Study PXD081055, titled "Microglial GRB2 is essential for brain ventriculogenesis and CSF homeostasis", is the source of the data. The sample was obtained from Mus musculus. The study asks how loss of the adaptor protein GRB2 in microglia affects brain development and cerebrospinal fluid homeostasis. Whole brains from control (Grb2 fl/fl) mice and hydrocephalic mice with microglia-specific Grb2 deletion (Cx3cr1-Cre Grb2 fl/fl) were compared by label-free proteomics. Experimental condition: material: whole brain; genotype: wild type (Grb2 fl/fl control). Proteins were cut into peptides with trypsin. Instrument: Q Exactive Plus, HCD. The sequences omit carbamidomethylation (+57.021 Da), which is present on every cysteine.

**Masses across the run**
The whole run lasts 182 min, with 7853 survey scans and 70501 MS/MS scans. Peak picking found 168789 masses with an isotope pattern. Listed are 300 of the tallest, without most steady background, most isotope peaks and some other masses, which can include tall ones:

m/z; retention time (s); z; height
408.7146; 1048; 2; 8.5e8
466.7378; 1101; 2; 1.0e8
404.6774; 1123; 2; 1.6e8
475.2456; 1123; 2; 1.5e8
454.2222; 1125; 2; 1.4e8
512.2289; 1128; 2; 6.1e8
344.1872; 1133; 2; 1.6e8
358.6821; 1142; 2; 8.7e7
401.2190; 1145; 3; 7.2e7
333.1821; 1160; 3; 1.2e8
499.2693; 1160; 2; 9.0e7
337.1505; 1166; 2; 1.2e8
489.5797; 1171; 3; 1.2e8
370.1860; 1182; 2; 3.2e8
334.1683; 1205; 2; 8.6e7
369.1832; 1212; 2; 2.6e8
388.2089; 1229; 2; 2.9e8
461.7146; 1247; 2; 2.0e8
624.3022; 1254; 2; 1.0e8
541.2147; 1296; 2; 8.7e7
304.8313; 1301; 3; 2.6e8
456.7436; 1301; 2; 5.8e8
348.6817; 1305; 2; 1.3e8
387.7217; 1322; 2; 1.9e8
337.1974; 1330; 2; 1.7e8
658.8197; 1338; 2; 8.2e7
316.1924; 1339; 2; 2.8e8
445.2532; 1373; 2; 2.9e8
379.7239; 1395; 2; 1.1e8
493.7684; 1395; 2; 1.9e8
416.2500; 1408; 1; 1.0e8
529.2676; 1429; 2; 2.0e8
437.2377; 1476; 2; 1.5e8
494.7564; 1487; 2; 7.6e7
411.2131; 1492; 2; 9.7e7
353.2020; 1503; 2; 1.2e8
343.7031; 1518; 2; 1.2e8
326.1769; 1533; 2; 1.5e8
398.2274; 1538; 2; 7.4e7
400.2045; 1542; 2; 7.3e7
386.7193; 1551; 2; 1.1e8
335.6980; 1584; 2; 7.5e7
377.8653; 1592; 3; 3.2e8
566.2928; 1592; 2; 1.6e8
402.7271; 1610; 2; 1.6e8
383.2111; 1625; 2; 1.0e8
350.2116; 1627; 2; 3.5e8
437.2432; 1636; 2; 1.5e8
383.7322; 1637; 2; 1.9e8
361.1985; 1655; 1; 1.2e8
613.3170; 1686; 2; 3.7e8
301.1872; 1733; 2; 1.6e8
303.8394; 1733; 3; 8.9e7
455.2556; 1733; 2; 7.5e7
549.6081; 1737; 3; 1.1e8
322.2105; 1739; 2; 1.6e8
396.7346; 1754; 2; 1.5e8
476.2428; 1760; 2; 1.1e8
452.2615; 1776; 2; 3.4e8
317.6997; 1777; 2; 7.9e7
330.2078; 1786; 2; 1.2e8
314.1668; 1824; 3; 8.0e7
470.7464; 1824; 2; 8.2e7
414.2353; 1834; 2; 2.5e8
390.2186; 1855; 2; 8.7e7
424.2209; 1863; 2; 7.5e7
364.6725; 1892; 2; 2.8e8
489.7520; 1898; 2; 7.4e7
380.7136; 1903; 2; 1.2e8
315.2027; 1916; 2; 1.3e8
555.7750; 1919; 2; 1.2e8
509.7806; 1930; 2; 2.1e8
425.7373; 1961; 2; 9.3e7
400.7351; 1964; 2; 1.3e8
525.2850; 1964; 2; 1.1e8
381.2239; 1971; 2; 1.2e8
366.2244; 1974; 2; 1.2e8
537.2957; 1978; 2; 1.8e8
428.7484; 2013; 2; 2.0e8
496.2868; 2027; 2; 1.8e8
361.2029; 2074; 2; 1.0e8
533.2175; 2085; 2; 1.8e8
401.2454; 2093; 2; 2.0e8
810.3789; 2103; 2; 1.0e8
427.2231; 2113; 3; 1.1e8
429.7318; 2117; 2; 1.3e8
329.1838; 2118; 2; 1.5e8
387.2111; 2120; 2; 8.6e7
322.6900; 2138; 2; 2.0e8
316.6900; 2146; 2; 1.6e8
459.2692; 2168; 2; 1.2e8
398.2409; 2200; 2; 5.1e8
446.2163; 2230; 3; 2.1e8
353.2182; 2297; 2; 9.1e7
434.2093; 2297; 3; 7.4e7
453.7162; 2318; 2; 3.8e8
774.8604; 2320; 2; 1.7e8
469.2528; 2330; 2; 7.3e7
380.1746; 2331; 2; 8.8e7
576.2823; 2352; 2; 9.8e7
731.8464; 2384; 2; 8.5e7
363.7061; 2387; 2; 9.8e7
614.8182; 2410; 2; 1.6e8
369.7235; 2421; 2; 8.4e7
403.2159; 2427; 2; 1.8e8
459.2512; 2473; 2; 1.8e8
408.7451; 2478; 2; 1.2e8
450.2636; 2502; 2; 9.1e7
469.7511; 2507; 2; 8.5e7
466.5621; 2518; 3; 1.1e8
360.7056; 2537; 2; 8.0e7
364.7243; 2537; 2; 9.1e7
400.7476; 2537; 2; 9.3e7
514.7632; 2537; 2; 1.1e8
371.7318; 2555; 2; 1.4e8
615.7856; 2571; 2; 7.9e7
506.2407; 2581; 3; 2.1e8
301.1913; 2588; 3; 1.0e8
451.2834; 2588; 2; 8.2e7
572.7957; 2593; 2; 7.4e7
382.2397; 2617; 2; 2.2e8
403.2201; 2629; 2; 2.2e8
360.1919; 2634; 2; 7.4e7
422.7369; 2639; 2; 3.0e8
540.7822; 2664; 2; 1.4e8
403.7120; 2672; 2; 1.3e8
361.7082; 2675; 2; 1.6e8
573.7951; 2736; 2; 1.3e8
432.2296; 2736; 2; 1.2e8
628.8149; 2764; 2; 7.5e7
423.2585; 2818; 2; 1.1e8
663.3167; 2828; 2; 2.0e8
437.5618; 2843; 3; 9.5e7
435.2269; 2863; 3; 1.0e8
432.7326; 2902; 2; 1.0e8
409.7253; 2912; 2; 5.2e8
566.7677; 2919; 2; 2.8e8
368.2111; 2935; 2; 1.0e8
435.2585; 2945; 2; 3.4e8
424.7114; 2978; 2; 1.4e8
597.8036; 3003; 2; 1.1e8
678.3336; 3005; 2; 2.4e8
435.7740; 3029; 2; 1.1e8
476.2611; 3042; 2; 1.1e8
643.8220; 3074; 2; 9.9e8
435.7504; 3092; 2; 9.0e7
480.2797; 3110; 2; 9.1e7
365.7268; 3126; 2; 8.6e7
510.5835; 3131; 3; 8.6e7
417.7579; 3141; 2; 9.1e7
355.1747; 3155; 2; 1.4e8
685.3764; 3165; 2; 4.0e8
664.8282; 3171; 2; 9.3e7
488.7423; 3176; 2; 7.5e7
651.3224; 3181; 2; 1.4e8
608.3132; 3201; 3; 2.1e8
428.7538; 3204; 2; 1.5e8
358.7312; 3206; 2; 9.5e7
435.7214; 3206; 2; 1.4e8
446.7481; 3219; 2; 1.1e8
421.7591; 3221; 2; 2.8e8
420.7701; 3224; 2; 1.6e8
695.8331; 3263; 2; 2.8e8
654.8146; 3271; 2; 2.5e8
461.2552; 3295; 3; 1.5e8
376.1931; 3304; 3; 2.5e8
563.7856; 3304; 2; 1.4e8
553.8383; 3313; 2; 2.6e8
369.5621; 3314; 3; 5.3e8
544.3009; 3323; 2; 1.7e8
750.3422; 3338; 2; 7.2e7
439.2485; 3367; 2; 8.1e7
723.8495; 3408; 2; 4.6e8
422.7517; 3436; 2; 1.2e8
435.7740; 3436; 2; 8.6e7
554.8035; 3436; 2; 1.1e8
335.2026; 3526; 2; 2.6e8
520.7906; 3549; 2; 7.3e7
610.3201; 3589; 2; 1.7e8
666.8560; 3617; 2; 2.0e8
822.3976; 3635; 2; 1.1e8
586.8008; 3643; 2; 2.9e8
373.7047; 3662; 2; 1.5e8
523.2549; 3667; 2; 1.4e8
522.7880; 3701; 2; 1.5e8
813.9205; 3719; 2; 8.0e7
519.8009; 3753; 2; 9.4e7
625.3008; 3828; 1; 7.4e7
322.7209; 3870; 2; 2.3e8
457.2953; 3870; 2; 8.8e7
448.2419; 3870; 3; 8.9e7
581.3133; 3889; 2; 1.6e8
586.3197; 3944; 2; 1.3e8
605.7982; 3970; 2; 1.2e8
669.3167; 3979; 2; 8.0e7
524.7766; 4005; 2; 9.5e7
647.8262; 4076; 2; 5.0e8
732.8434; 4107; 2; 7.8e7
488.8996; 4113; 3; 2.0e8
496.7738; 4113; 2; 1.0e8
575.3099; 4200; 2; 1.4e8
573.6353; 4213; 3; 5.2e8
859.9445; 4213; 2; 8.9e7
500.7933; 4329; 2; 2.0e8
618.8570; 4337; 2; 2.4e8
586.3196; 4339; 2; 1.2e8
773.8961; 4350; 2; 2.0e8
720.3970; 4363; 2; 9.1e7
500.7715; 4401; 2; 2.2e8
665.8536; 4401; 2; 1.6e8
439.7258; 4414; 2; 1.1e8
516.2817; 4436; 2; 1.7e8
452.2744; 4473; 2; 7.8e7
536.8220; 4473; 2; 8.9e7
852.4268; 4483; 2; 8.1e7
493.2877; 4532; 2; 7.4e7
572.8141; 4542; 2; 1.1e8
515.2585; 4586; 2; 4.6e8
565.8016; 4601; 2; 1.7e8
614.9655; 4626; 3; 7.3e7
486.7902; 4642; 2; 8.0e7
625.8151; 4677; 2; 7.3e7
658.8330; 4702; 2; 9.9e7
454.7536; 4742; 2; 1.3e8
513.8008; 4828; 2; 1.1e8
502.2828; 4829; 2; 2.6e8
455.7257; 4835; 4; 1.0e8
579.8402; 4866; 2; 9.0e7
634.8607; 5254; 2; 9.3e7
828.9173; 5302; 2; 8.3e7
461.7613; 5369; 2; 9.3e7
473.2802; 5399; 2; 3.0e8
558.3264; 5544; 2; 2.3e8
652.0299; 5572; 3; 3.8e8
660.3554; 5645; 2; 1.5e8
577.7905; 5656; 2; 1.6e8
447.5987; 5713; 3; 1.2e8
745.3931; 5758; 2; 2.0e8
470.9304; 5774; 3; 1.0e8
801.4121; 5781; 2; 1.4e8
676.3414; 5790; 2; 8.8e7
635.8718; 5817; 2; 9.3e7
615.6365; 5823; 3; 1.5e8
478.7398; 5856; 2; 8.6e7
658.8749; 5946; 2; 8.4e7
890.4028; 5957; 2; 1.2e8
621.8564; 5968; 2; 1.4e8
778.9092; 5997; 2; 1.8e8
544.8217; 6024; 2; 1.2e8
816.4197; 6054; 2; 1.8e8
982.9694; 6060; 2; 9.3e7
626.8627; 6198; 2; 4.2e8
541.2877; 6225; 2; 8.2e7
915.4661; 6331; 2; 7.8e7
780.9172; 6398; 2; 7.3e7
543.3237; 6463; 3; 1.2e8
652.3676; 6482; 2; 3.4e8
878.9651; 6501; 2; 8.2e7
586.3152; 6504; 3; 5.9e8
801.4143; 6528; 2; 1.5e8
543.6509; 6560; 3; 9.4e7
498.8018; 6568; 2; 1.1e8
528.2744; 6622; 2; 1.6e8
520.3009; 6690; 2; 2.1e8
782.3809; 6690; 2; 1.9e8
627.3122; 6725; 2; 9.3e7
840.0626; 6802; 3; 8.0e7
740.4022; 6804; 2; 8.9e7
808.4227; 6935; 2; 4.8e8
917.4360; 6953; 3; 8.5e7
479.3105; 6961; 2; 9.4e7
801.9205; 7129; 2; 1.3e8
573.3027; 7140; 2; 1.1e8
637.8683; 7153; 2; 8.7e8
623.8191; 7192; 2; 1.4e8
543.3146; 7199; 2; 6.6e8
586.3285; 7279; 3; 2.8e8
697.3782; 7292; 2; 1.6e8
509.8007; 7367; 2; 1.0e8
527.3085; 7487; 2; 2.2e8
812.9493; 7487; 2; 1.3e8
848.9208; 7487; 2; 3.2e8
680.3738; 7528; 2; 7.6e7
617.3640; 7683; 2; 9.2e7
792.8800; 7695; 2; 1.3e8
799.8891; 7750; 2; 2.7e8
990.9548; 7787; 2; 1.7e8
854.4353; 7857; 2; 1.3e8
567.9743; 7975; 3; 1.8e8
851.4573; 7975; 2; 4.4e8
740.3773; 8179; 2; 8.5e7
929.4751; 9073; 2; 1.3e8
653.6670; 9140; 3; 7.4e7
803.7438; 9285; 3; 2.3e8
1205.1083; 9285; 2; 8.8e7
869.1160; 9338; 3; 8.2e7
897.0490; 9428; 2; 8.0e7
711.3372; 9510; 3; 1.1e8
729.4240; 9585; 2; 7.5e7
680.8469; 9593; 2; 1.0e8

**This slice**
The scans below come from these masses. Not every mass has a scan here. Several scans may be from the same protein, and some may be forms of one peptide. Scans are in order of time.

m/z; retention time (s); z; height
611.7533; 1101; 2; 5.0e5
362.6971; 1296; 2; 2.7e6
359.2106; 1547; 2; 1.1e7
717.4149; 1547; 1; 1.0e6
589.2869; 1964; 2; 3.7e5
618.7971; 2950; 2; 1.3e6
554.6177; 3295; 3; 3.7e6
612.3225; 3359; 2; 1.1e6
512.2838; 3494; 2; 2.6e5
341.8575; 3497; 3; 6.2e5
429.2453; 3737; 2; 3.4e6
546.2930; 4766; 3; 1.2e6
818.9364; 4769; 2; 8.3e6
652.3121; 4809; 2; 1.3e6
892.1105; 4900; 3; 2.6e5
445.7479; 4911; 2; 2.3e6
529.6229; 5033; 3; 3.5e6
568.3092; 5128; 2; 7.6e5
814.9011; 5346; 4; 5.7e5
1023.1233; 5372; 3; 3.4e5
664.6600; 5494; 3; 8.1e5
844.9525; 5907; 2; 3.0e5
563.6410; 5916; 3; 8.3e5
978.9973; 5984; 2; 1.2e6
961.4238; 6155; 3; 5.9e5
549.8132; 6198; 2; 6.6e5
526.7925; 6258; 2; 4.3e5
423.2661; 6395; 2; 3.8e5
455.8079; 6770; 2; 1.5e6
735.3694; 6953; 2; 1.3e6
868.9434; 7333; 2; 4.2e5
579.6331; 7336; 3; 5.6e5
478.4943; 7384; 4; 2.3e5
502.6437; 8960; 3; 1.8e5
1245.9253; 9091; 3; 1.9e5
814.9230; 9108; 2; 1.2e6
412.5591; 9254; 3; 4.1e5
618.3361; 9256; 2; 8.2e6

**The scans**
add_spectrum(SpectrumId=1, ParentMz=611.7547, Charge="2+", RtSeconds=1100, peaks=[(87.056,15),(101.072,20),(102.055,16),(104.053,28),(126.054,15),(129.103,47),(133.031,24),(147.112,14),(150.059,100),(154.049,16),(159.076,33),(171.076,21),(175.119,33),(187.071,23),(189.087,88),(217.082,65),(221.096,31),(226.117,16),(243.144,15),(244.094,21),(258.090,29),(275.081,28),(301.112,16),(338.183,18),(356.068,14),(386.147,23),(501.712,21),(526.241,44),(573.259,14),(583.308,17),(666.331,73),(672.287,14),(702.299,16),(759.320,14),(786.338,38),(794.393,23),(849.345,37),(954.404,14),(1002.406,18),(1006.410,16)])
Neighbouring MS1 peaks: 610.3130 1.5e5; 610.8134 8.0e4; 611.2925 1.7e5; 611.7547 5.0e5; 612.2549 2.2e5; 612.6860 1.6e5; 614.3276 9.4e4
Fragment matches:
y1+ +M: 150.059
y2+ +A: 221.096
y9+: 1006.410
b2+ +SE: 217.082
b5+ +NKN: 573.259
b6+ +E: 702.299
b7+ +G: 759.320
b9+ +QD: 1002.406
b9++: 501.712
a2+: 189.087
internal NEG: 301.112
Imm-N: 87.056
Imm-Q: 101.072
Imm-E: 102.055
Imm-M: 104.053
ID: SENKNEGQDAM, probability 99%

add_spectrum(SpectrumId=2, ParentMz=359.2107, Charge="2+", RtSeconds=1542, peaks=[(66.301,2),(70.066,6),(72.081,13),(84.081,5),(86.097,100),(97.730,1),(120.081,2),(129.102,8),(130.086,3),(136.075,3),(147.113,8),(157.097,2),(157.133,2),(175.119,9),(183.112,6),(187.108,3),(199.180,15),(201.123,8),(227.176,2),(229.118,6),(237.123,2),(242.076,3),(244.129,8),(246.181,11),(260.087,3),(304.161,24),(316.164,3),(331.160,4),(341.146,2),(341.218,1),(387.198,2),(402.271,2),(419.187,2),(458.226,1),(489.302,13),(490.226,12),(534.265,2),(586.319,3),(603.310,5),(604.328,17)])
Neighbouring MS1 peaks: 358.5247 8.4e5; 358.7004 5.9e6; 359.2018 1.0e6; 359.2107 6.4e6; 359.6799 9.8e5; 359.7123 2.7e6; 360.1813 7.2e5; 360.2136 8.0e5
Fragment matches:
y1+ +K: 147.113
y2+ +V: 246.181
y4+ +GV: 402.271
y5+ +S: 489.302
y6+ +D: 604.328
b2+ +LD: 229.118
y1-H2O+: 129.102
y1-NH3+: 130.086
y6-H2O+: 586.319
a2+: 201.123
internal GV: 157.097
internal DSG-H2O: 242.076
internal SGV: 244.129
internal DSG: 260.087
Imm-V: 72.081
Imm-K-NH3: 84.081
Imm-L/I: 86.097
ID: LDSGVVK, probability 98%

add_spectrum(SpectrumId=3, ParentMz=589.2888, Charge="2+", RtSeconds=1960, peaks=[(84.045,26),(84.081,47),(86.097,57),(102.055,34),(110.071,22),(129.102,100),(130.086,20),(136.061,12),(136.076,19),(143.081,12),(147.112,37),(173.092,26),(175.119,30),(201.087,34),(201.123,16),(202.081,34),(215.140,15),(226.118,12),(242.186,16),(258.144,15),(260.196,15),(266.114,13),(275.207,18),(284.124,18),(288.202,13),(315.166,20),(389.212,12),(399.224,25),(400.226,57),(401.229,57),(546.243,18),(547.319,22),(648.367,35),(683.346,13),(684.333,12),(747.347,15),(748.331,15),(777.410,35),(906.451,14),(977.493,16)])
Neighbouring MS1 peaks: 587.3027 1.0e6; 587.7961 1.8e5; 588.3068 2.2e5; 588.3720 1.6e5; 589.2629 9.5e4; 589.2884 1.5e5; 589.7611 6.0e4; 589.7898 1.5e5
Fragment matches:
y1+ +R: 175.119
y5+: 547.319
y6+ +T: 648.367
y7+ +E: 777.410
y7++: 389.212
y8+ +E: 906.451
y9+ +A: 977.493
b2+ +EA: 201.087
a1+: 102.055
a2+: 173.092
Imm-E-H2O: 84.045
Imm-L/I: 86.097
ID: EAAEETSALTR, probability 99%

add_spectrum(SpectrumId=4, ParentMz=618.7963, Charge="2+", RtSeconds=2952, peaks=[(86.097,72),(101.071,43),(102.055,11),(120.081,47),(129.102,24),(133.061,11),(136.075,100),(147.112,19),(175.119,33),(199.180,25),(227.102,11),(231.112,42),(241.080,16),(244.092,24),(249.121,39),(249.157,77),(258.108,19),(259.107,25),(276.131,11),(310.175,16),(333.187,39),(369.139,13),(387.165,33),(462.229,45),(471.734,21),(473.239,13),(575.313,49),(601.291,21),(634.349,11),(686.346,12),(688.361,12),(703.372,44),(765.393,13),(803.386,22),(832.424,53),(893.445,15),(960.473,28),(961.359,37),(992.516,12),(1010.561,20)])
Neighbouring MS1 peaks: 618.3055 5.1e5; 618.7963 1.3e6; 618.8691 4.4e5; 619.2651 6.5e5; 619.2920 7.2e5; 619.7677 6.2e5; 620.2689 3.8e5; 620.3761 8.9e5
Fragment matches:
y1+ +R: 175.119
y3+ +SA: 333.187
y4+ +E: 462.229
y5+ +L: 575.313
y6+ +Q: 703.372
y8+ +QE: 960.473
y6-NH3+: 686.346
y8-H2O++: 471.734
b2-H2O+: 259.107
b3-H2O+: 387.165
a1+: 102.055
a2+: 249.121
internal QE: 258.108
Imm-L/I: 86.097
Imm-Q: 101.071
Imm-F: 120.081
ID: EFQEQLESAR, probability 99%

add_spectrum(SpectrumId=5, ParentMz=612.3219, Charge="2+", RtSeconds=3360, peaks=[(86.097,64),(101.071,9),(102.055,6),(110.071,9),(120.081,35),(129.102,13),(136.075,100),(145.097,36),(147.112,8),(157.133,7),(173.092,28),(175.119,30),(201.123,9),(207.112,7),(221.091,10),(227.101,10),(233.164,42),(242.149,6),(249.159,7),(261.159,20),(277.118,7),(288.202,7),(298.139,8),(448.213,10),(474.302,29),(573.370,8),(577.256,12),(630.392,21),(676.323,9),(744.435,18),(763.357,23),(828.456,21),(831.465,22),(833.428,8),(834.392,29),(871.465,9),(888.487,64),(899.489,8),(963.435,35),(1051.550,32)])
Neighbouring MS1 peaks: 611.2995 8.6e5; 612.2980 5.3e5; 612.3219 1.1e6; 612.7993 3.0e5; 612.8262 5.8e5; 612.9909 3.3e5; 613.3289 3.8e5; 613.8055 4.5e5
Fragment matches:
y1+ +R: 175.119
y2+ +L: 288.202
y4+ +SV: 474.302
y5+ +V: 573.370
y6+ +G: 630.392
y7+ +N: 744.435
y8+ +S: 831.465
y9+ +G: 888.487
y10+ +Y: 1051.550
b2+ +TA: 173.092
y9-NH3+: 871.465
a2+: 145.097
internal YG: 221.091
Imm-L/I: 86.097
Imm-Y: 136.075
ID: TAYGSNGVSVLR, probability 99%

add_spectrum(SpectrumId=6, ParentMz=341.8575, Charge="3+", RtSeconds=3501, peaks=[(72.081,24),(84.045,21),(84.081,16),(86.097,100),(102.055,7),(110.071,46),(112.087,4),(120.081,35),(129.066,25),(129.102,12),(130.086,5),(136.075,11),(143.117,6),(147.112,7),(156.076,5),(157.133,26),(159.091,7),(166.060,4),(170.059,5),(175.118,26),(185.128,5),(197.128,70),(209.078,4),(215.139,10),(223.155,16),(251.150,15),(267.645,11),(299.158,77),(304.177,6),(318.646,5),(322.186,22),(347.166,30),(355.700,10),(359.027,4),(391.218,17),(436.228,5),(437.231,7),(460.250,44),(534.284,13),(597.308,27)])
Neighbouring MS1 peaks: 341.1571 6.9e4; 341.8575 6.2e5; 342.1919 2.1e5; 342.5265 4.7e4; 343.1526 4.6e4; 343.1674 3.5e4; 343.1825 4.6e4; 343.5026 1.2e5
Fragment matches:
y1+ +R: 175.118
y3+ +GD: 347.166
y4+ +I: 460.250
y5+ +H: 597.308
y5++: 299.158
y6++ +I: 355.700
y7++ +A: 391.218
a1+: 102.055
a2+: 215.139
internal IA-CO: 157.133
internal IA: 185.128
internal IH-CO: 223.155
internal IH: 251.150
internal AIH: 322.186
Imm-E-H2O: 84.045
Imm-L/I: 86.097
Imm-H: 110.071
Imm-R-NH3: 112.087
ID: EIAIHIGDR, probability 99%

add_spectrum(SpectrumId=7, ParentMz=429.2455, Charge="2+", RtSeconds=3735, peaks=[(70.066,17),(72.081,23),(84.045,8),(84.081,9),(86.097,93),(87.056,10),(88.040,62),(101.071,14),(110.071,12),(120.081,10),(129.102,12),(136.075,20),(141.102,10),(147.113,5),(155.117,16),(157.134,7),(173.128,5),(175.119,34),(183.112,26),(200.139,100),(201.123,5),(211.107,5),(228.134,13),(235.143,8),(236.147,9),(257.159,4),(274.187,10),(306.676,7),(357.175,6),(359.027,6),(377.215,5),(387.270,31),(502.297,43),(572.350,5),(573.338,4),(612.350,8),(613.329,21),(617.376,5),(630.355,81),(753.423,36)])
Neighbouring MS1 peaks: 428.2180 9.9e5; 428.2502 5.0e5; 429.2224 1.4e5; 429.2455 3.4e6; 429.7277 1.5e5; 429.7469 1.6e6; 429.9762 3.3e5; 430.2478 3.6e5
Fragment matches:
y1+ +R: 175.119
y2+ +V: 274.187
y3+ +L: 387.270
y4+ +D: 502.297
y5+ +Q: 630.355
b2+ +NL: 228.134
y2-NH3+: 257.159
y5-H2O+: 612.350
y5-NH3+: 613.329
y5-H2O++: 306.676
b2-NH3+: 211.107
a1+: 87.056
a2+: 200.139
internal LQD: 357.175
Imm-V: 72.081
Imm-Q-NH3: 84.045
Imm-L/I: 86.097
Imm-D: 88.040
Imm-Q: 101.071
ID: NLQDLVR, probability 99%

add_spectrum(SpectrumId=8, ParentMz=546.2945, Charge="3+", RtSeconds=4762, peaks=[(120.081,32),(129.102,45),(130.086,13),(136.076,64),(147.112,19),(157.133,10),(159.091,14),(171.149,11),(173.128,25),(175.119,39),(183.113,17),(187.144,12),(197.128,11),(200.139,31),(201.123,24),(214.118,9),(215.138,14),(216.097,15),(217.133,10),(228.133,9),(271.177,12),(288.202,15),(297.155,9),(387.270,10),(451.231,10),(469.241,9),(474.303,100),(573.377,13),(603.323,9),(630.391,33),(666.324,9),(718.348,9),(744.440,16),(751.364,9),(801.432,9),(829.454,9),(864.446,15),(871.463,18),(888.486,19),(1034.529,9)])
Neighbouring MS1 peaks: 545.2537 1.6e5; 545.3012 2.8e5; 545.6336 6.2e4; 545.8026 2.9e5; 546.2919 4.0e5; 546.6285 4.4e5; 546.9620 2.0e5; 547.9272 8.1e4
Against scan 5, the neutral mass is about 413.23 Da heavier. The peaks in common include that scan's y1+, y2+, y4+, y5+, y6+, y7+ and y9+.
Fragment matches:
y1+ +R: 175.119
y2+ +L: 288.202
y3+ +V: 387.270
y4+ +S: 474.303
y5+ +V: 573.377
y6+ +G: 630.391
y7+ +N: 744.440
y9+ +GS: 888.486
b2+ +VT: 201.123
y2-NH3+: 271.177
y9-NH3+: 871.463
y10-NH3+: 1034.529
y12-H2O++: 603.323
b2-H2O+: 183.113
a2+: 173.128
internal VN: 214.118
internal NT: 216.097
Imm-Y: 136.076
ID: VTVNTAYGSNGVSVLR, probability 99%

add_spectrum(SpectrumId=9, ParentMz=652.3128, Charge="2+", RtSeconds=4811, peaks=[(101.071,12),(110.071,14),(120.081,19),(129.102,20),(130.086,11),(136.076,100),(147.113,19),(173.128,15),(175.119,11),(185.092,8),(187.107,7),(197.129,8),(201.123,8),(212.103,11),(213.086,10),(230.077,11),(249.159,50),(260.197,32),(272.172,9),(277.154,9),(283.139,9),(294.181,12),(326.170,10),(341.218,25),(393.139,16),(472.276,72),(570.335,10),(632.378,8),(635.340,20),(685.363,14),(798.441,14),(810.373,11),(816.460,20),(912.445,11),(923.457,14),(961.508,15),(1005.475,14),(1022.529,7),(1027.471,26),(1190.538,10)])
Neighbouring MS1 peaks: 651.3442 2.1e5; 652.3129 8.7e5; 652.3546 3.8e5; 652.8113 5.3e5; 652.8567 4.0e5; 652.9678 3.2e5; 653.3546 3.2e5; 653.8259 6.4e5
Fragment matches:
y1+ +K: 147.113
y2+ +L: 260.197
y4+ +PD: 472.276
y5+ +Y: 635.340
y7+ +NY: 912.445
y8+ +D: 1027.471
y9+ +Y: 1190.538
b2+ +IY: 277.154
y1-H2O+: 129.102
y1-NH3+: 130.086
a2+: 249.159
internal PD-CO: 185.092
internal PD: 213.086
internal DN: 230.077
internal PDL: 326.170
internal YDN: 393.139
Imm-Y: 136.076
ID: IYDNYYPDLK, probability 99%

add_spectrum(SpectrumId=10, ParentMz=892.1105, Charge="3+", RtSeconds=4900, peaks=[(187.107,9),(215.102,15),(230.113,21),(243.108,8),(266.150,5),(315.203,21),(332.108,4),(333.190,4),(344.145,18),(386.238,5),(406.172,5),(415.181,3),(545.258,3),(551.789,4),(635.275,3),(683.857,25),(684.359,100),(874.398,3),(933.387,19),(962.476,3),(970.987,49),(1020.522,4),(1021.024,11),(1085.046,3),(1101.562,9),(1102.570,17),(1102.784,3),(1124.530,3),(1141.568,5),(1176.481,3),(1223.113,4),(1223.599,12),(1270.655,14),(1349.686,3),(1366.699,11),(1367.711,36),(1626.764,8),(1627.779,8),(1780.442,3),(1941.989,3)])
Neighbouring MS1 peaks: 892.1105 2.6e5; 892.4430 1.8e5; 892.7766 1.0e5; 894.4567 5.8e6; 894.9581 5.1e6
Fragment matches:
y3+ +PAK: 315.203
y4+ +A: 386.238
y18++: 970.987
y19++ +V: 1020.522
y21++ +NQ: 1141.568
y22++ +Y: 1223.113
b2+ +TQ: 230.113
b5+ +YNQ: 635.275
y18-NH3++: 962.476
internal SED: 332.108
internal QYN: 406.172
ID: TQYNQVPSEDFERAPQSPTLAPAK, probability 90%

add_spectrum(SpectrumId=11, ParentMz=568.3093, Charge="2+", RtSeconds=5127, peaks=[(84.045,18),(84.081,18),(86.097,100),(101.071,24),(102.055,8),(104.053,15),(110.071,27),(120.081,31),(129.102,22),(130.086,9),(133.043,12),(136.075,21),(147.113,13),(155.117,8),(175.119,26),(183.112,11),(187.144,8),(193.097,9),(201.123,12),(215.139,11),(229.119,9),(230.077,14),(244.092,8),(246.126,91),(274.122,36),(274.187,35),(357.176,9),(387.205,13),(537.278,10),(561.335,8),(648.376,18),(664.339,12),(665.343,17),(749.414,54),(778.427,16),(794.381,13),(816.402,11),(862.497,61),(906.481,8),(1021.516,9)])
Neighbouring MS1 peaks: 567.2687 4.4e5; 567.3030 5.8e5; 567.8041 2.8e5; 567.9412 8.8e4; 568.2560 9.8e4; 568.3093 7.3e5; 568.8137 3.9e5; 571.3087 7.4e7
Fragment matches:
y1+ +R: 175.119
y2+ +V: 274.187
y5+ +SLS: 561.335
y7+ +TS: 749.414
y8+ +L: 862.497
b2+ +CL: 274.122
b3+ +L: 387.205
a1+: 133.043
a2+: 246.126
internal SL-H2O: 183.112
internal LT-CO: 187.144
internal SL: 201.123
internal LT: 215.139
Imm-L/I: 86.097
ID: CLLTSSLSVR, probability 99%

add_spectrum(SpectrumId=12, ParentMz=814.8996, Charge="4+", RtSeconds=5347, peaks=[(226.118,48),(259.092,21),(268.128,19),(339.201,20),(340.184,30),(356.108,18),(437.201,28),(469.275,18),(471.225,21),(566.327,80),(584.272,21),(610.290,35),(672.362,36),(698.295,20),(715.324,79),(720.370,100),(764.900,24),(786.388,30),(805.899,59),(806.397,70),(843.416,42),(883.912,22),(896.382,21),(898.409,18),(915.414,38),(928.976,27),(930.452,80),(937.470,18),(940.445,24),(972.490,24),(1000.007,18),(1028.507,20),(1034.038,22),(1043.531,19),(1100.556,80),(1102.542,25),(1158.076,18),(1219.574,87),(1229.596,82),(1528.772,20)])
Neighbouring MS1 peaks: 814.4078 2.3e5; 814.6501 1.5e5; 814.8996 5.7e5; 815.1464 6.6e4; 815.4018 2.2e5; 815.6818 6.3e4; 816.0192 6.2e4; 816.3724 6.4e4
Fragment matches:
y10+: 1100.556
y11+ +E: 1229.596
b10+: 1219.574
ID: LLFSQGCNWIQQYSFGPEKYTGSNVFGK isolated at M+1, probability 60%

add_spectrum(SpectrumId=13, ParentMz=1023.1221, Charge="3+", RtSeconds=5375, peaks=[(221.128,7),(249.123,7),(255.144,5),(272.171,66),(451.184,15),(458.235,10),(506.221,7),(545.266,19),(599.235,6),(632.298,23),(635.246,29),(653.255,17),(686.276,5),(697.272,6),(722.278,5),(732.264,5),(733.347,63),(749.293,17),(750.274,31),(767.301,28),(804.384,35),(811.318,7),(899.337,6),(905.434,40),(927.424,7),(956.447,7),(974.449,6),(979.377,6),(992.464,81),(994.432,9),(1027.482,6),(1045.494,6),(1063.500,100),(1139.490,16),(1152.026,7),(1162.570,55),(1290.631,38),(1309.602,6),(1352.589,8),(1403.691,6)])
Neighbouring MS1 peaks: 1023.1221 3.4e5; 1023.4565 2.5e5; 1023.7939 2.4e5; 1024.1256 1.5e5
Fragment matches:
y2+ +PR: 272.171
y4+ +GE: 458.235
y5+ +S: 545.266
y6+ +S: 632.298
y7+ +T: 733.347
y8+ +A: 804.384
y9+ +T: 905.434
y10+ +S: 992.464
y11+ +A: 1063.500
y12+ +V: 1162.570
y13+ +Q: 1290.631
b2+ +TF: 249.123
b4+ +SD: 451.184
b6+ +MA: 653.255
b7+ +N: 767.301
b9+ +PD: 979.377
y2-NH3+: 255.144
y10-H2O+: 974.449
y11-H2O+: 1045.494
b6-H2O+: 635.246
b7-H2O+: 749.293
b7-NH3+: 750.274
a2+: 221.128
ID: TFSDMANPDPDGSQNSLQVASTATSSGEPR, probability 99%

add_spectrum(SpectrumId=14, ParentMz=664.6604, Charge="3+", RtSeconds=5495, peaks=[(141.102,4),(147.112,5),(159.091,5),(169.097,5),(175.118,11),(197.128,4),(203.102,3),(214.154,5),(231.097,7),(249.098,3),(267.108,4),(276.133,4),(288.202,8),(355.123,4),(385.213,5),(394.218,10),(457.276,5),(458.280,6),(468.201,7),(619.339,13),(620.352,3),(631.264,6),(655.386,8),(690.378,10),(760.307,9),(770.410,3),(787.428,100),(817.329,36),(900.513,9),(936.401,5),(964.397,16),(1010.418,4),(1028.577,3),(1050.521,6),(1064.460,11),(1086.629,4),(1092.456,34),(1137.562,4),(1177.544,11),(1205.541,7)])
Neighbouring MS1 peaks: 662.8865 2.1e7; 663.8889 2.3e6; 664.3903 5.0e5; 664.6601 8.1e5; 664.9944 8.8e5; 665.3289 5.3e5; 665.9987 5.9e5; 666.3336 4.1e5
Fragment matches:
y1+ +R: 175.118
y5+: 619.339
y6+ +A: 690.378
y7+ +P: 787.428
y7++: 394.218
y8+ +I: 900.513
y9+ +Q: 1028.577
b5+: 631.264
b6+ +E: 760.307
b7+ +G: 817.329
b8+ +F: 964.397
b9+ +Q: 1092.456
b10+ +I: 1205.541
y7-H2O++: 385.213
a8+: 936.401
a9+: 1064.460
a10+: 1177.544
internal PA-CO: 141.102
internal PA: 169.097
internal TE-CO: 203.102
internal TE: 231.097
internal FQ: 276.133
ID: REESEEGFQIPATITER, probability 99%

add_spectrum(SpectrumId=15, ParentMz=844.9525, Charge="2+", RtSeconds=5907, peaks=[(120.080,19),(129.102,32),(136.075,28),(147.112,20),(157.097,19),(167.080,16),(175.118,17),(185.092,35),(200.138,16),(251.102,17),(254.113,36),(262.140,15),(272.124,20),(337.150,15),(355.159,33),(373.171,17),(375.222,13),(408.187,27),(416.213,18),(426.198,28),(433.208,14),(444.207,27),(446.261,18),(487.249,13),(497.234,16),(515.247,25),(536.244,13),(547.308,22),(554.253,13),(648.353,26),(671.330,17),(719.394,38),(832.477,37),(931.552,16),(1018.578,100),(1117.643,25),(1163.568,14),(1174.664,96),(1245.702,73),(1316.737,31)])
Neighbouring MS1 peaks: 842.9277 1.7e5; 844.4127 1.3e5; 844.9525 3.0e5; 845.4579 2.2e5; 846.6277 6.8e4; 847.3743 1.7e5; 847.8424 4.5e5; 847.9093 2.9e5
Fragment matches:
y1+ +K: 147.112
y2+ +D: 262.140
y3+ +L: 375.222
y4+ +A: 446.261
y5+ +T: 547.308
y6+ +T: 648.353
y7+ +A: 719.394
y8+ +I: 832.477
y9+ +V: 931.552
y10+ +S: 1018.578
y11+ +V: 1117.643
y12+ +G: 1174.664
y13+ +A: 1245.702
y14+ +A: 1316.737
b2+ +PS: 185.092
b3+ +S: 272.124
b4+ +T: 373.171
b5+ +A: 444.207
b6+ +A: 515.247
b8+ +GV: 671.330
y1-H2O+: 129.102
b2-H2O+: 167.080
b3-H2O+: 254.113
b4-H2O+: 355.159
b5-H2O+: 426.198
b6-H2O+: 497.234
b7-H2O+: 554.253
a2+: 157.097
a5+: 416.213
a6+: 487.249
ID: PSSTAAGVSVIATTALDK, probability 99%

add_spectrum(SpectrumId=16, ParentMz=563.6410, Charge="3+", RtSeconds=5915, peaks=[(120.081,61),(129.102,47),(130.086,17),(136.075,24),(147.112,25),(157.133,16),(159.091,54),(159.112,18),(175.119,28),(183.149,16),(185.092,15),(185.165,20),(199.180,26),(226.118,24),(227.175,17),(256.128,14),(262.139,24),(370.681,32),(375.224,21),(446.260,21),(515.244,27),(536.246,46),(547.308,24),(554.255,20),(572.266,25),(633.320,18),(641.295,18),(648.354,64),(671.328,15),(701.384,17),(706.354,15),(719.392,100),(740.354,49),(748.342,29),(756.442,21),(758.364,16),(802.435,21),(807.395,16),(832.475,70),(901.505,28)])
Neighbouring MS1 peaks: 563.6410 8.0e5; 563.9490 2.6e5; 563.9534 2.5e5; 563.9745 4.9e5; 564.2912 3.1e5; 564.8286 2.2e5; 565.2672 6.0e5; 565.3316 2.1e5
The same neutral mass as scan 15, at another charge and at about the same time. Shared peaks include scan 15's y1+, y2+, y3+, y4+, y5+, y6+, y7+ and y8+.
Fragment matches:
y1+ +K: 147.112
y2+ +D: 262.139
y3+ +L: 375.224
y4+ +A: 446.260
y5+ +T: 547.308
y6+ +T: 648.354
y7+ +A: 719.392
y8+ +I: 832.475
b2+ +PS: 185.092
b6+: 515.244
b7+ +G: 572.266
b8+ +V: 671.328
b9+ +S: 758.364
y1-H2O+: 129.102
y1-NH3+: 130.086
y7-H2O+: 701.384
b7-H2O+: 554.255
b9-H2O+: 740.354
ID: PSSTAAGVSVIATTALDK, probability 99%

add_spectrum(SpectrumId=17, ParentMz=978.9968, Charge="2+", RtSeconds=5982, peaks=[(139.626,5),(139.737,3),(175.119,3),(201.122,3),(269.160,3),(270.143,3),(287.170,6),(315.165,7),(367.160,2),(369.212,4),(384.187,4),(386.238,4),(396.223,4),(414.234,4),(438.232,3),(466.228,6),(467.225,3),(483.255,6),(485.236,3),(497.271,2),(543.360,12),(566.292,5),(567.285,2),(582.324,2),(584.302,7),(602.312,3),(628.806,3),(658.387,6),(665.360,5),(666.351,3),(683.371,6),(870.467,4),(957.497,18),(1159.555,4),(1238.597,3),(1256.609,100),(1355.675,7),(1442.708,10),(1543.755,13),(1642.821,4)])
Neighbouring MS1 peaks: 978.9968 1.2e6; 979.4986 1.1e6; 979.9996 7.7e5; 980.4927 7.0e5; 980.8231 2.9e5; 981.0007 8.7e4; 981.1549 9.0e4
Fragment matches:
y1+ +R: 175.119
y5+: 543.360
y6+ +D: 658.387
y8+ +PD: 870.467
y9+ +S: 957.497
y11+ +SD: 1159.555
y12+ +P: 1256.609
y12++: 628.806
y13+ +V: 1355.675
y14+ +S: 1442.708
y15+ +T: 1543.755
y16+ +V: 1642.821
b4+: 315.165
b5+ +V: 414.234
b7+ +TS: 602.312
y12-H2O+: 1238.597
b5-H2O+: 396.223
b6-H2O+: 497.271
b7-H2O+: 584.302
b8-H2O+: 683.371
a4+: 287.170
a5+: 386.238
internal VT: 201.122
ID: GTGVVTSVPSDSPDDLAALR, probability 99%

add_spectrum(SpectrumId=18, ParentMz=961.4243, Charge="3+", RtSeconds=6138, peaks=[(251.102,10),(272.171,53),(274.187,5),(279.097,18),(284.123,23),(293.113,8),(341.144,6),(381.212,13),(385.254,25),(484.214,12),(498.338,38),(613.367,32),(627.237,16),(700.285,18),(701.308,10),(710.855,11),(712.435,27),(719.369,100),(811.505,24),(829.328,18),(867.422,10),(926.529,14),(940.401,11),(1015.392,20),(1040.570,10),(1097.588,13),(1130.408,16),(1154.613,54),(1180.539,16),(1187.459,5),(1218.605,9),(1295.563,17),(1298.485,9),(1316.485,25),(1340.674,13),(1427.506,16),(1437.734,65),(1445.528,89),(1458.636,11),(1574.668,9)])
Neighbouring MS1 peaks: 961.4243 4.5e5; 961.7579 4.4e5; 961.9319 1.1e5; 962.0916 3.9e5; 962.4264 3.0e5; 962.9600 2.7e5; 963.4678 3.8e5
Fragment matches:
y2+ +PR: 272.171
y3+ +L: 385.254
y4+ +L: 498.338
y5+ +D: 613.367
y6+ +V: 712.435
y7+ +V: 811.505
y8+ +D: 926.529
y9+ +N: 1040.570
y10+ +G: 1097.588
y11+ +G: 1154.613
y13+ +GE: 1340.674
y14+ +P: 1437.734
y14++: 719.369
b5+: 484.214
b7+ +TD: 700.285
b8+ +E: 829.328
b10+ +GE: 1015.392
b11+ +D: 1130.408
b12+ +G: 1187.459
b13+ +E: 1316.485
b14+ +E: 1445.528
y14-NH3++: 710.855
b13-H2O+: 1298.485
b14-H2O+: 1427.506
internal EPG: 284.123
internal PGEG: 341.144
ID: HSTSATDEGEDGEEPGEGGNDVVDLLPR, probability 99%

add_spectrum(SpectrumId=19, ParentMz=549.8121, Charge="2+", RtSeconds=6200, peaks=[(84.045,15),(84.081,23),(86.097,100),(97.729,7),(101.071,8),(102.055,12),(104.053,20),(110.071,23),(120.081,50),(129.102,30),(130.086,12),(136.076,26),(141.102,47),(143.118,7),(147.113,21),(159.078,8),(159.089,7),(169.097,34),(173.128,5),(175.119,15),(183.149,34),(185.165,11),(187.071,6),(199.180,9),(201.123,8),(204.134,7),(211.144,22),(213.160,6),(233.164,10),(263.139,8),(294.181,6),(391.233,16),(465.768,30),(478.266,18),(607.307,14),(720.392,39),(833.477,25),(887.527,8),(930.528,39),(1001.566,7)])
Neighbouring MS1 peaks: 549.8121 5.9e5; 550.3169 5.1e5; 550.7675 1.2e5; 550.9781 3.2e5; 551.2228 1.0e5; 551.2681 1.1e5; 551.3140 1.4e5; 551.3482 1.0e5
Fragment matches:
y1+ +K: 147.113
y2+ +F: 294.181
y3+ +P: 391.233
y4+ +S: 478.266
y5+ +E: 607.307
y6+ +L: 720.392
y7+ +L: 833.477
y8+ +P: 930.528
y8++: 465.768
y9+ +A: 1001.566
b2+ +PA: 169.097
y1-H2O+: 129.102
y1-NH3+: 130.086
a2+: 141.102
internal PL-CO: 183.149
internal PL: 211.144
Imm-E-H2O: 84.045
Imm-K-NH3: 84.081
Imm-L/I: 86.097
Imm-E: 102.055
Imm-F: 120.081
ID: PAPLLESPFK, probability 99%

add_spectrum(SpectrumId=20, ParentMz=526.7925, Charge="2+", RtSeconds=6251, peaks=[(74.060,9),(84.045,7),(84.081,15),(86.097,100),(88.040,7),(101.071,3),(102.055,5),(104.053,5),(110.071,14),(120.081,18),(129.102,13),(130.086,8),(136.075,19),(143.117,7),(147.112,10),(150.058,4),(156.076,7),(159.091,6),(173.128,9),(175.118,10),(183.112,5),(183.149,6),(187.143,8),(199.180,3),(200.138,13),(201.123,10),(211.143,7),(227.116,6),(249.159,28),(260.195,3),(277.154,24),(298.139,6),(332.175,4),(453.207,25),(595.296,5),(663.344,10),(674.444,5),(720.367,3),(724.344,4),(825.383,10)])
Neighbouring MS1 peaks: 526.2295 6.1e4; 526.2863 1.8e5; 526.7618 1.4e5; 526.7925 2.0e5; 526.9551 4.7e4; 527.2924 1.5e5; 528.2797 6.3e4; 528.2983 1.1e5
Fragment matches:
y1+ +R: 175.118
y3+ +DY: 453.207
y5+ +PL: 663.344
y5++: 332.175
b2+ +IY: 277.154
a2+: 249.159
internal IP-CO: 183.149
internal IP: 211.143
Imm-L/I: 86.097
Imm-D: 88.040
Imm-Y: 136.075
ID: IYIPLDYR, probability 50%

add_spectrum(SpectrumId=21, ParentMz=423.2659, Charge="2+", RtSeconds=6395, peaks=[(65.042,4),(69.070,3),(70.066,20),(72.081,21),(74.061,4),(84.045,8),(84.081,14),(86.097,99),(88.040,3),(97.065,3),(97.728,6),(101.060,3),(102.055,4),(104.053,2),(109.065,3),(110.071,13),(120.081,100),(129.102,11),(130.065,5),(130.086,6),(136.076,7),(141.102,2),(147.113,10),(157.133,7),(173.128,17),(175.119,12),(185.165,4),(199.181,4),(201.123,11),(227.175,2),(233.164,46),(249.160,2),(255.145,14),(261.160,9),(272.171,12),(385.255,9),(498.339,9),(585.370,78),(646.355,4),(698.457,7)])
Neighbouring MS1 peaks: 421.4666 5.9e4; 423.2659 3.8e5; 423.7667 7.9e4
Fragment matches:
y1+ +R: 175.119
y2+ +P: 272.171
y3+ +L: 385.255
y4+ +I: 498.339
y5+ +S: 585.370
y6+ +L: 698.457
b2+ +FL: 261.160
y2-NH3+: 255.145
a2+: 233.164
internal LS-CO: 173.128
internal IL-CO: 199.181
internal LS: 201.123
internal IL: 227.175
Imm-P: 70.066
Imm-L/I: 86.097
Imm-F: 120.081
ID: FLSILPR, probability 85%; else FLSLIPR, probability 10%

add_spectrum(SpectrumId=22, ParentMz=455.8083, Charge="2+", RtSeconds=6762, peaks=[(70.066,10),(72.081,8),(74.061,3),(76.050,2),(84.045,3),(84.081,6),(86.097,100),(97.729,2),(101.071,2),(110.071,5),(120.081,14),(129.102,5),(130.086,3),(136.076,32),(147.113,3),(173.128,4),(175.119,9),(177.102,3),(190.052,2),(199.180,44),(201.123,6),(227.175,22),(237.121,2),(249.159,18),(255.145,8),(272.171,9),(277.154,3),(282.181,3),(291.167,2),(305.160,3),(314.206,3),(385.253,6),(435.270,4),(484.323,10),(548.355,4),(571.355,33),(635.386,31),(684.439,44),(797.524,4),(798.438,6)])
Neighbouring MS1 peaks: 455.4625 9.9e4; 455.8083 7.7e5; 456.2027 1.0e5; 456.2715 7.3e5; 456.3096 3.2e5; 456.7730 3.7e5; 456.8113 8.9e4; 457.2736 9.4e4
Fragment matches:
y1+ +R: 175.119
y2+ +P: 272.171
y3+ +L: 385.253
y4+ +V: 484.323
y5+ +S: 571.355
y6+ +L: 684.439
y7+ +L: 797.524
b2+ +LL: 227.175
y2-NH3+: 255.145
a2+: 199.180
internal LS-CO: 173.128
internal LS: 201.123
internal LLS: 314.206
Imm-P: 70.066
Imm-V: 72.081
Imm-L/I: 86.097
ID: LLLSVLPR, probability 99%

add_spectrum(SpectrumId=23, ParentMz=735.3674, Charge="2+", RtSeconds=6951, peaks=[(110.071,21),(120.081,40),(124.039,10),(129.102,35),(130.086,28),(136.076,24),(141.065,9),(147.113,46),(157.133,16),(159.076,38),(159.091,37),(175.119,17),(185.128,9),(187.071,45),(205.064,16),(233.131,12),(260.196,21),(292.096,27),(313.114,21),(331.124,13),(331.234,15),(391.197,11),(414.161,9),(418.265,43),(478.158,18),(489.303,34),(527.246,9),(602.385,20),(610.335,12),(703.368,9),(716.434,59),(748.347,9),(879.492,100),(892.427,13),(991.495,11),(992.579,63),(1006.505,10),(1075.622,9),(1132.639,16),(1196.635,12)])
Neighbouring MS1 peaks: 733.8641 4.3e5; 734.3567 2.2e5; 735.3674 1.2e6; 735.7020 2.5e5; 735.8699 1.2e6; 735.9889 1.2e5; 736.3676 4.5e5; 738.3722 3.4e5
Fragment matches:
y1+ +K: 147.113
y2+ +I: 260.196
y3+ +A: 331.234
y4+ +S: 418.265
y5+ +A: 489.303
y6+ +L: 602.385
y7+ +N: 716.434
y8+ +Y: 879.492
y9+ +L: 992.579
y11+ +GM(ox): 1196.635
b2+ +DA: 187.071
b4+ +SG: 331.124
b5+ +M(ox): 478.158
y1-H2O+: 129.102
y1-NH3+: 130.086
y11-CH4SO+: 1132.639
b4-H2O+: 313.114
b5-CH4SO+: 414.161
b6-CH4SO+: 527.246
a2+: 159.076
p-CH4SO++: 703.368
internal LA-CO: 157.133
internal LA: 185.128
internal GM(ox): 205.064
internal SGM(ox): 292.096
internal LYN: 391.197
Imm-Y: 136.076
ID: DASGM(ox)LYNLASAIK, probability 99%

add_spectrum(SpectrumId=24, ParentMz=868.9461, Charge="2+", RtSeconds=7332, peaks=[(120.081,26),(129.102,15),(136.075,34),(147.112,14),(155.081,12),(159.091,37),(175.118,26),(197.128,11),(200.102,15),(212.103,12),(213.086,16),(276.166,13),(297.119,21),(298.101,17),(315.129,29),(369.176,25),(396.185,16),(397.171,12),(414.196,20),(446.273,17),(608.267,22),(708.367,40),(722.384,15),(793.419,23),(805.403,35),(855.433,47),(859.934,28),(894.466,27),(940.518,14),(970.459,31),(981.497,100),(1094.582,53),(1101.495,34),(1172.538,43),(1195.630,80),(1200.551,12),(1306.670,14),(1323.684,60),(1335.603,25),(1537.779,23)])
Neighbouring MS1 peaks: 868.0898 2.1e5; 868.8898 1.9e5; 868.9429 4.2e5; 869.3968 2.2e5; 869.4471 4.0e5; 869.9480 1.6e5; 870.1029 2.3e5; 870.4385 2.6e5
Fragment matches:
y1+ +R: 175.118
y2+ +T: 276.166
y4+ +AV: 446.273
y6+ +FE: 722.384
y7+ +A: 793.419
y8+ +T: 894.466
y9+ +S: 981.497
y10+ +L: 1094.582
y11+ +T: 1195.630
y12+ +Q: 1323.684
y14+ +DV: 1537.779
b2+ +QA: 200.102
b3+ +D: 315.129
b4+ +V: 414.196
y12-NH3+: 1306.670
b3-H2O+: 297.119
b3-NH3+: 298.101
b4-H2O+: 396.185
b4-NH3+: 397.171
p-H2O++: 859.934
Imm-F: 120.081
ID: QADVQTLSTAFEAVTR, probability 99%

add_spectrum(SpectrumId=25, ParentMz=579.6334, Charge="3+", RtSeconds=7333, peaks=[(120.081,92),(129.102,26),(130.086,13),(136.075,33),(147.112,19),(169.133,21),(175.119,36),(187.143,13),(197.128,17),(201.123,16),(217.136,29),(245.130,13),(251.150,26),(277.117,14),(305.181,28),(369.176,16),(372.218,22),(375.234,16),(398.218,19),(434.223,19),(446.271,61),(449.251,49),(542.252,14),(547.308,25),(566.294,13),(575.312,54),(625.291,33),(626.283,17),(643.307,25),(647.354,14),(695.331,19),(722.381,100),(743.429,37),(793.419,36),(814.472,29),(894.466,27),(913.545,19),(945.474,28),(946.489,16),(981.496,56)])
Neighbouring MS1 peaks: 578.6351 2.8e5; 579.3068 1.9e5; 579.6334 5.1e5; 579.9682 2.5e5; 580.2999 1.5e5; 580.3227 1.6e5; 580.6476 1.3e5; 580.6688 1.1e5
Same neutral mass as scan 24, in a different charge state and at about the same time. Recurring here: that scan's y1+, y4+, y6+, y7+, y8+ and y9+.
Fragment matches:
y1+ +R: 175.119
y3+ +VT: 375.234
y4+ +A: 446.271
y5+ +E: 575.312
y6+ +F: 722.381
y7+ +A: 793.419
y8+ +T: 894.466
y9+ +S: 981.496
b5+: 542.252
b6+ +T: 643.307
b6-H2O+: 625.291
b6-NH3+: 626.283
internal LS: 201.123
internal FE: 277.117
Imm-F: 120.081
ID: QADVQTLSTAFEAVTR, probability 99%

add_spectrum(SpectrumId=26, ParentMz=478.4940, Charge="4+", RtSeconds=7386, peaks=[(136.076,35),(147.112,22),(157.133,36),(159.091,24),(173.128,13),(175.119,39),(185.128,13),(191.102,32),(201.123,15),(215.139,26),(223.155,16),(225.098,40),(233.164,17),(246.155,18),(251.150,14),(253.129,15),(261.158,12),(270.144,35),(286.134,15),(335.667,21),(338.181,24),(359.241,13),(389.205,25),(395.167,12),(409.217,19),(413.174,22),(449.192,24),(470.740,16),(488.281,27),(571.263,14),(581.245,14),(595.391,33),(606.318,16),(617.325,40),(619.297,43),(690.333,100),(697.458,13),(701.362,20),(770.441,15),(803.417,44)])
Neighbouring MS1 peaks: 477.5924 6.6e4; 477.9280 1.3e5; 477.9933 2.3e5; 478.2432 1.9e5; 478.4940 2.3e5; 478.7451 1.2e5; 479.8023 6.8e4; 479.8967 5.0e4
Fragment matches: -
ID: unidentified

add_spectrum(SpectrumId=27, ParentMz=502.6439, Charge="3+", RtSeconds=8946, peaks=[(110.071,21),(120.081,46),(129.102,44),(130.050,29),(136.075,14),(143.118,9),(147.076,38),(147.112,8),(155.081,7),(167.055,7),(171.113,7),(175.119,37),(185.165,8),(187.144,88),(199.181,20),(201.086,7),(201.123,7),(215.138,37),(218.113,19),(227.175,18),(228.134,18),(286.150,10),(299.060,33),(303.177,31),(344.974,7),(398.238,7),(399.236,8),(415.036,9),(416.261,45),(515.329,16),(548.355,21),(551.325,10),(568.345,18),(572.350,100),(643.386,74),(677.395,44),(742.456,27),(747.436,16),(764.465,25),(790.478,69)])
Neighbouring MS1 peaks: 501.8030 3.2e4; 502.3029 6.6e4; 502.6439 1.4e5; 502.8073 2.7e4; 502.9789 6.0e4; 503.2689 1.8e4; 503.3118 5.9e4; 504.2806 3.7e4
Fragment matches:
y1+ +R: 175.119
y3+ +GA: 303.177
y4+ +I: 416.261
y5+ +V: 515.329
y6+ +G: 572.350
y7+ +A: 643.386
y8+ +V: 742.456
b2+ +IG: 171.113
b4+ +LN: 398.238
b6+ +IG: 568.345
b8+ +PV: 764.465
y3-NH3+: 286.150
y4-NH3+: 399.236
b8-NH3+: 747.436
a2+: 143.118
internal GP: 155.081
internal LN: 228.134
ID: IGLNIGPVVAGVIGAR, probability 99%

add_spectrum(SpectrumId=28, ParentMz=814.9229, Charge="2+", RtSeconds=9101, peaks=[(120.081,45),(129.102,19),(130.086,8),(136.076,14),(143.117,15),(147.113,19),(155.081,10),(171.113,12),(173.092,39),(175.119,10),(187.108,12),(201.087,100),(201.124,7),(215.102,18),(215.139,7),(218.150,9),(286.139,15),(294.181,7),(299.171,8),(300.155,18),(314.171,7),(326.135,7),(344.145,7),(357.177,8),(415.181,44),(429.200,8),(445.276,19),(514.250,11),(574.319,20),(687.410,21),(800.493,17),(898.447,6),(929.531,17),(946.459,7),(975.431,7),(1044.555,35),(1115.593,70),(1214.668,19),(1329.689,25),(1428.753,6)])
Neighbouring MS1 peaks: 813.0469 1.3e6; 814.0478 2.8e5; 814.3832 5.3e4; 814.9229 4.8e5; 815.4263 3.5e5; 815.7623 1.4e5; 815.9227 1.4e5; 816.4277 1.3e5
Fragment matches:
y1+ +K: 147.113
y2+ +A: 218.150
y4+ +NL: 445.276
y5+ +E: 574.319
y7+ +LL: 800.493
y8+ +E: 929.531
y9+ +D: 1044.555
y10+ +A: 1115.593
y11+ +V: 1214.668
y12+ +D: 1329.689
y13+ +V: 1428.753
b2+ +AE: 201.087
b3+ +V: 300.155
b4+ +D: 415.181
b5+ +V: 514.250
y1-H2O+: 129.102
y1-NH3+: 130.086
y2-NH3+: 201.124
a2+: 173.092
internal VA-CO: 143.117
internal VA: 171.113
internal VD-CO: 187.108
internal VD: 215.102
internal DVA: 286.139
internal NLA: 299.171
internal VDV: 314.171
internal EVD-H2O: 326.135
internal EVD: 344.145
internal LEN: 357.177
internal ADEL: 429.200
ID: AEVDVADELLENLAK, probability 99%

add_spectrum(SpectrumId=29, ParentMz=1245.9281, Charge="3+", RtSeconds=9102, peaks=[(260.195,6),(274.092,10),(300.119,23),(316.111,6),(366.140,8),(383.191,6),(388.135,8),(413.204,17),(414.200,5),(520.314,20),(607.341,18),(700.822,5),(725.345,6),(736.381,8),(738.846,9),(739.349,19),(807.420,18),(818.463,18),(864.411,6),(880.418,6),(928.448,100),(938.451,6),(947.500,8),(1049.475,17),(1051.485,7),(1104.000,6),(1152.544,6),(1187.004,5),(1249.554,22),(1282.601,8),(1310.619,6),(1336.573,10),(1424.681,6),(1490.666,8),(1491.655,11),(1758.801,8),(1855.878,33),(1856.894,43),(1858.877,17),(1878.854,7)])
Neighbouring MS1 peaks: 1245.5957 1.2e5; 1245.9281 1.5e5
Fragment matches:
y2+ +IK: 260.195
y4+ +PY: 520.314
y5+ +S: 607.341
y6+ +E: 736.381
y7+ +A: 807.420
y16+: 1855.878
y16++: 928.448
b12+: 1152.544
b18+: 1878.854
y22-H2O++: 1282.601
b9-NH3+: 864.411
internal EEE: 388.135
y16+ M+1: 1856.894
ID: QVAPLEN(deam)GAAAEEEEEPIPPMSSYCLLAESPYIK isolated at M+2, probability 60%

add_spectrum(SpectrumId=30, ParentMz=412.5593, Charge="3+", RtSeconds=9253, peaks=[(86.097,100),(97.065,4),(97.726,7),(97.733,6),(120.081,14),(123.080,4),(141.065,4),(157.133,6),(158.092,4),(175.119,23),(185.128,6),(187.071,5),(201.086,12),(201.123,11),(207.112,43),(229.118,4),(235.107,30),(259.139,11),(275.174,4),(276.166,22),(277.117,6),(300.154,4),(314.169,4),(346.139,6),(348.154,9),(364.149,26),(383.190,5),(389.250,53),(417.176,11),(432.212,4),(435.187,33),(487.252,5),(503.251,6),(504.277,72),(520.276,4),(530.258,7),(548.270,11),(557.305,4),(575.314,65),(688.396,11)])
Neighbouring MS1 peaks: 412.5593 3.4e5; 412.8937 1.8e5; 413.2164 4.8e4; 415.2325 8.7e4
Fragment matches:
y1+ +R: 175.119
y2+ +T: 276.166
y3+ +L: 389.250
y4+ +D: 504.277
y5+ +A: 575.314
y6+ +L: 688.396
b2+ +SF: 235.107
b3+ +E: 364.149
b4+ +A: 435.187
b5+ +L: 548.270
y1-NH3+: 158.092
y2-NH3+: 259.139
y4-NH3+: 487.252
y5-H2O+: 557.305
b3-H2O+: 346.139
b4-H2O+: 417.176
b5-H2O+: 530.258
a2+: 207.112
a5+: 520.276
internal AL-CO: 157.133
internal AL: 185.128
internal AD: 187.071
internal EA: 201.086
internal DL-CO: 201.123
internal DL: 229.118
internal FE: 277.117
internal LAD: 300.154
internal EAL: 314.169
internal FEA: 348.154
Imm-L/I: 86.097
Imm-F: 120.081
ID: SFEALLADLTR, probability 99%

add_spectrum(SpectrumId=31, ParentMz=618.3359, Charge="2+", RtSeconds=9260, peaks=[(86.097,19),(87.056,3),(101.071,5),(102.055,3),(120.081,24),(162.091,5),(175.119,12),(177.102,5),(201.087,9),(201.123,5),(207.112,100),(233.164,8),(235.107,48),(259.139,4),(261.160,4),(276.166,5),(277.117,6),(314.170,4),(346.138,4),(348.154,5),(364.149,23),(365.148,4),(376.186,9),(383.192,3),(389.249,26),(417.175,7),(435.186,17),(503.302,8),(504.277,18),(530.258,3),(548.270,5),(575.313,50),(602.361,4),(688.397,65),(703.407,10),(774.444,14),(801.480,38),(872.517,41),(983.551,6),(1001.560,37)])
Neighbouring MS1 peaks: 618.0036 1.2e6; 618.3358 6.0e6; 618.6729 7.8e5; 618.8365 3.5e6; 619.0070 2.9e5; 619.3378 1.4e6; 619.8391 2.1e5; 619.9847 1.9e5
Same neutral mass as scan 30, at another charge and at about the same time. Recurring here: that scan's b4+, b5+, y1+, y2+, y3+, y4+, y5+ and y6+.
Fragment matches:
y1+ +R: 175.119
y2+ +T: 276.166
y3+ +L: 389.249
y4+ +D: 504.277
y5+ +A: 575.313
y6+ +L: 688.397
y7+ +L: 801.480
y8+ +A: 872.517
y9+ +E: 1001.560
b2+ +SF: 235.107
b3+ +E: 364.149
b4+ +A: 435.186
b5+ +L: 548.270
y2-NH3+: 259.139
y9-H2O+: 983.551
b3-H2O+: 346.138
b4-H2O+: 417.175
b5-H2O+: 530.258
a2+: 207.112
internal EA: 201.087
internal FE: 277.117
internal EAL: 314.170
internal FEA: 348.154
Imm-L/I: 86.097
Imm-E: 102.055
Imm-F: 120.081
ID: SFEALLADLTR, probability 99%

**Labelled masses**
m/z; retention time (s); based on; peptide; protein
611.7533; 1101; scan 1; SENKNEGQDAM; Nptn
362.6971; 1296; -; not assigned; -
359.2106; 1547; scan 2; LDSGVVK; Dclk1 (or a close relative)
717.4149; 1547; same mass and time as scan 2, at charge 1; LDSGVVK; Dclk1 (or a close relative)
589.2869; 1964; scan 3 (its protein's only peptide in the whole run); EAAEETSALTR; Fbxo4 (rests on one peptide)
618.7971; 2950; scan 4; EFQEQLESAR; Mccc1
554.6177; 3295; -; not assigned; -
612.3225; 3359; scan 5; TAYGSNGVSVLR; Nptn
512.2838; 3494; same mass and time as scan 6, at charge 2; EIAIHIGDR; Ckap5
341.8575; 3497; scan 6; EIAIHIGDR; Ckap5
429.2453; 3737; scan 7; NLQDLVR; Ap3d1
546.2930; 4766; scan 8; VTVNTAYGSNGVSVLR; Nptn
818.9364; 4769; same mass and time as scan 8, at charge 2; VTVNTAYGSNGVSVLR; Nptn
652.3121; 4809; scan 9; IYDNYYPDLK; Cxadr
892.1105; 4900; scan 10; TQYNQVPSEDFERAPQSPTLAPAK; Cxadr
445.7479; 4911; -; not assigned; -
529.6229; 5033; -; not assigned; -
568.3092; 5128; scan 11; CLLTSSLSVR; Echdc1
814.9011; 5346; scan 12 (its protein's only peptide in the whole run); LLFSQGCNWIQQYSFGPEKYTGSNVFGK isolated at M+1 (uncertain); Otulinl, if the peptide is right (rests on one peptide)
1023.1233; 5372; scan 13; TFSDMANPDPDGSQNSLQVASTATSSGEPR; Pitpnm1
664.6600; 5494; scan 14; REESEEGFQIPATITER; Dclk1
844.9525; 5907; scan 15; PSSTAAGVSVIATTALDK; Dclk1
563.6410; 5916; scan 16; PSSTAAGVSVIATTALDK; Dclk1
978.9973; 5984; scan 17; GTGVVTSVPSDSPDDLAALR; Lars1
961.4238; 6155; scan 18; HSTSATDEGEDGEEPGEGGNDVVDLLPR; Ckap5
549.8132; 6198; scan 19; PAPLLESPFK; Ap3b1
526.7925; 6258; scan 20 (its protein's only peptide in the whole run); IYIPLDYR (only a guess); Tpte, if the peptide is right (rests on one peptide)
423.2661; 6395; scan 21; FLSILPR; Fhip1b (or a close relative)
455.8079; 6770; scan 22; LLLSVLPR; Adcy5
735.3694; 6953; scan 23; DASGM(ox)LYNLASAIK; Dclk1
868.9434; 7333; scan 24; QADVQTLSTAFEAVTR; Pitpnm1
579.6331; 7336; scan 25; QADVQTLSTAFEAVTR; Pitpnm1
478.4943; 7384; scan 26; not assigned; -
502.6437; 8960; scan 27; IGLNIGPVVAGVIGAR; Adcy5
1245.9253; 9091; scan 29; QVAPLEN(deam)GAAAEEEEEPIPPMSSYCLLAESPYIK isolated at M+2 (uncertain); Ap3d1, if the peptide is right
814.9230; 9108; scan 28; AEVDVADELLENLAK; Get4
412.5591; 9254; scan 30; SFEALLADLTR; Dclk1
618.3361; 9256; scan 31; SFEALLADLTR; Dclk1

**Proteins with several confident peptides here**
- Scans 1, 5 and 8: 3 peptides of Neuroplastin (Nptn, P97300). These scans cover residues 87-102 and 245-255 of its 397 residues.
- Scans 2, 14, 15, 16, 23, 30 and 31: 5 peptides of Serine/threonine-protein kinase DCLK1 (Dclk1, Q9JLM8). These scans cover residues 83-93, 226-232, 389-405, 503-516 and 691-708 of its 756 residues. 1 of the peptides could also come from a close relative.
- Scans 6 and 18: 2 peptides of Cytoskeleton-associated protein 5 (Ckap5, A2AGT5). These scans cover residues 827-854 and 1370-1378 of its 2032 residues.
- Scans 9 and 10: 2 peptides of Coxsackievirus and adenovirus receptor homolog (Cxadr, P97792). These scans cover residues 79-88 and 316-339 of its 365 residues.
- Scans 13, 24 and 25: 2 peptides of Membrane-associated phosphatidylinositol transfer protein 1 (Pitpnm1, O35954). These scans cover residues 450-465 and 632-661 of its 1243 residues.
- Scans 22 and 27: 2 peptides of Adenylate cyclase type 5 (Adcy5, P84309). These scans cover residues 432-439 and 1178-1193 of its 1262 residues.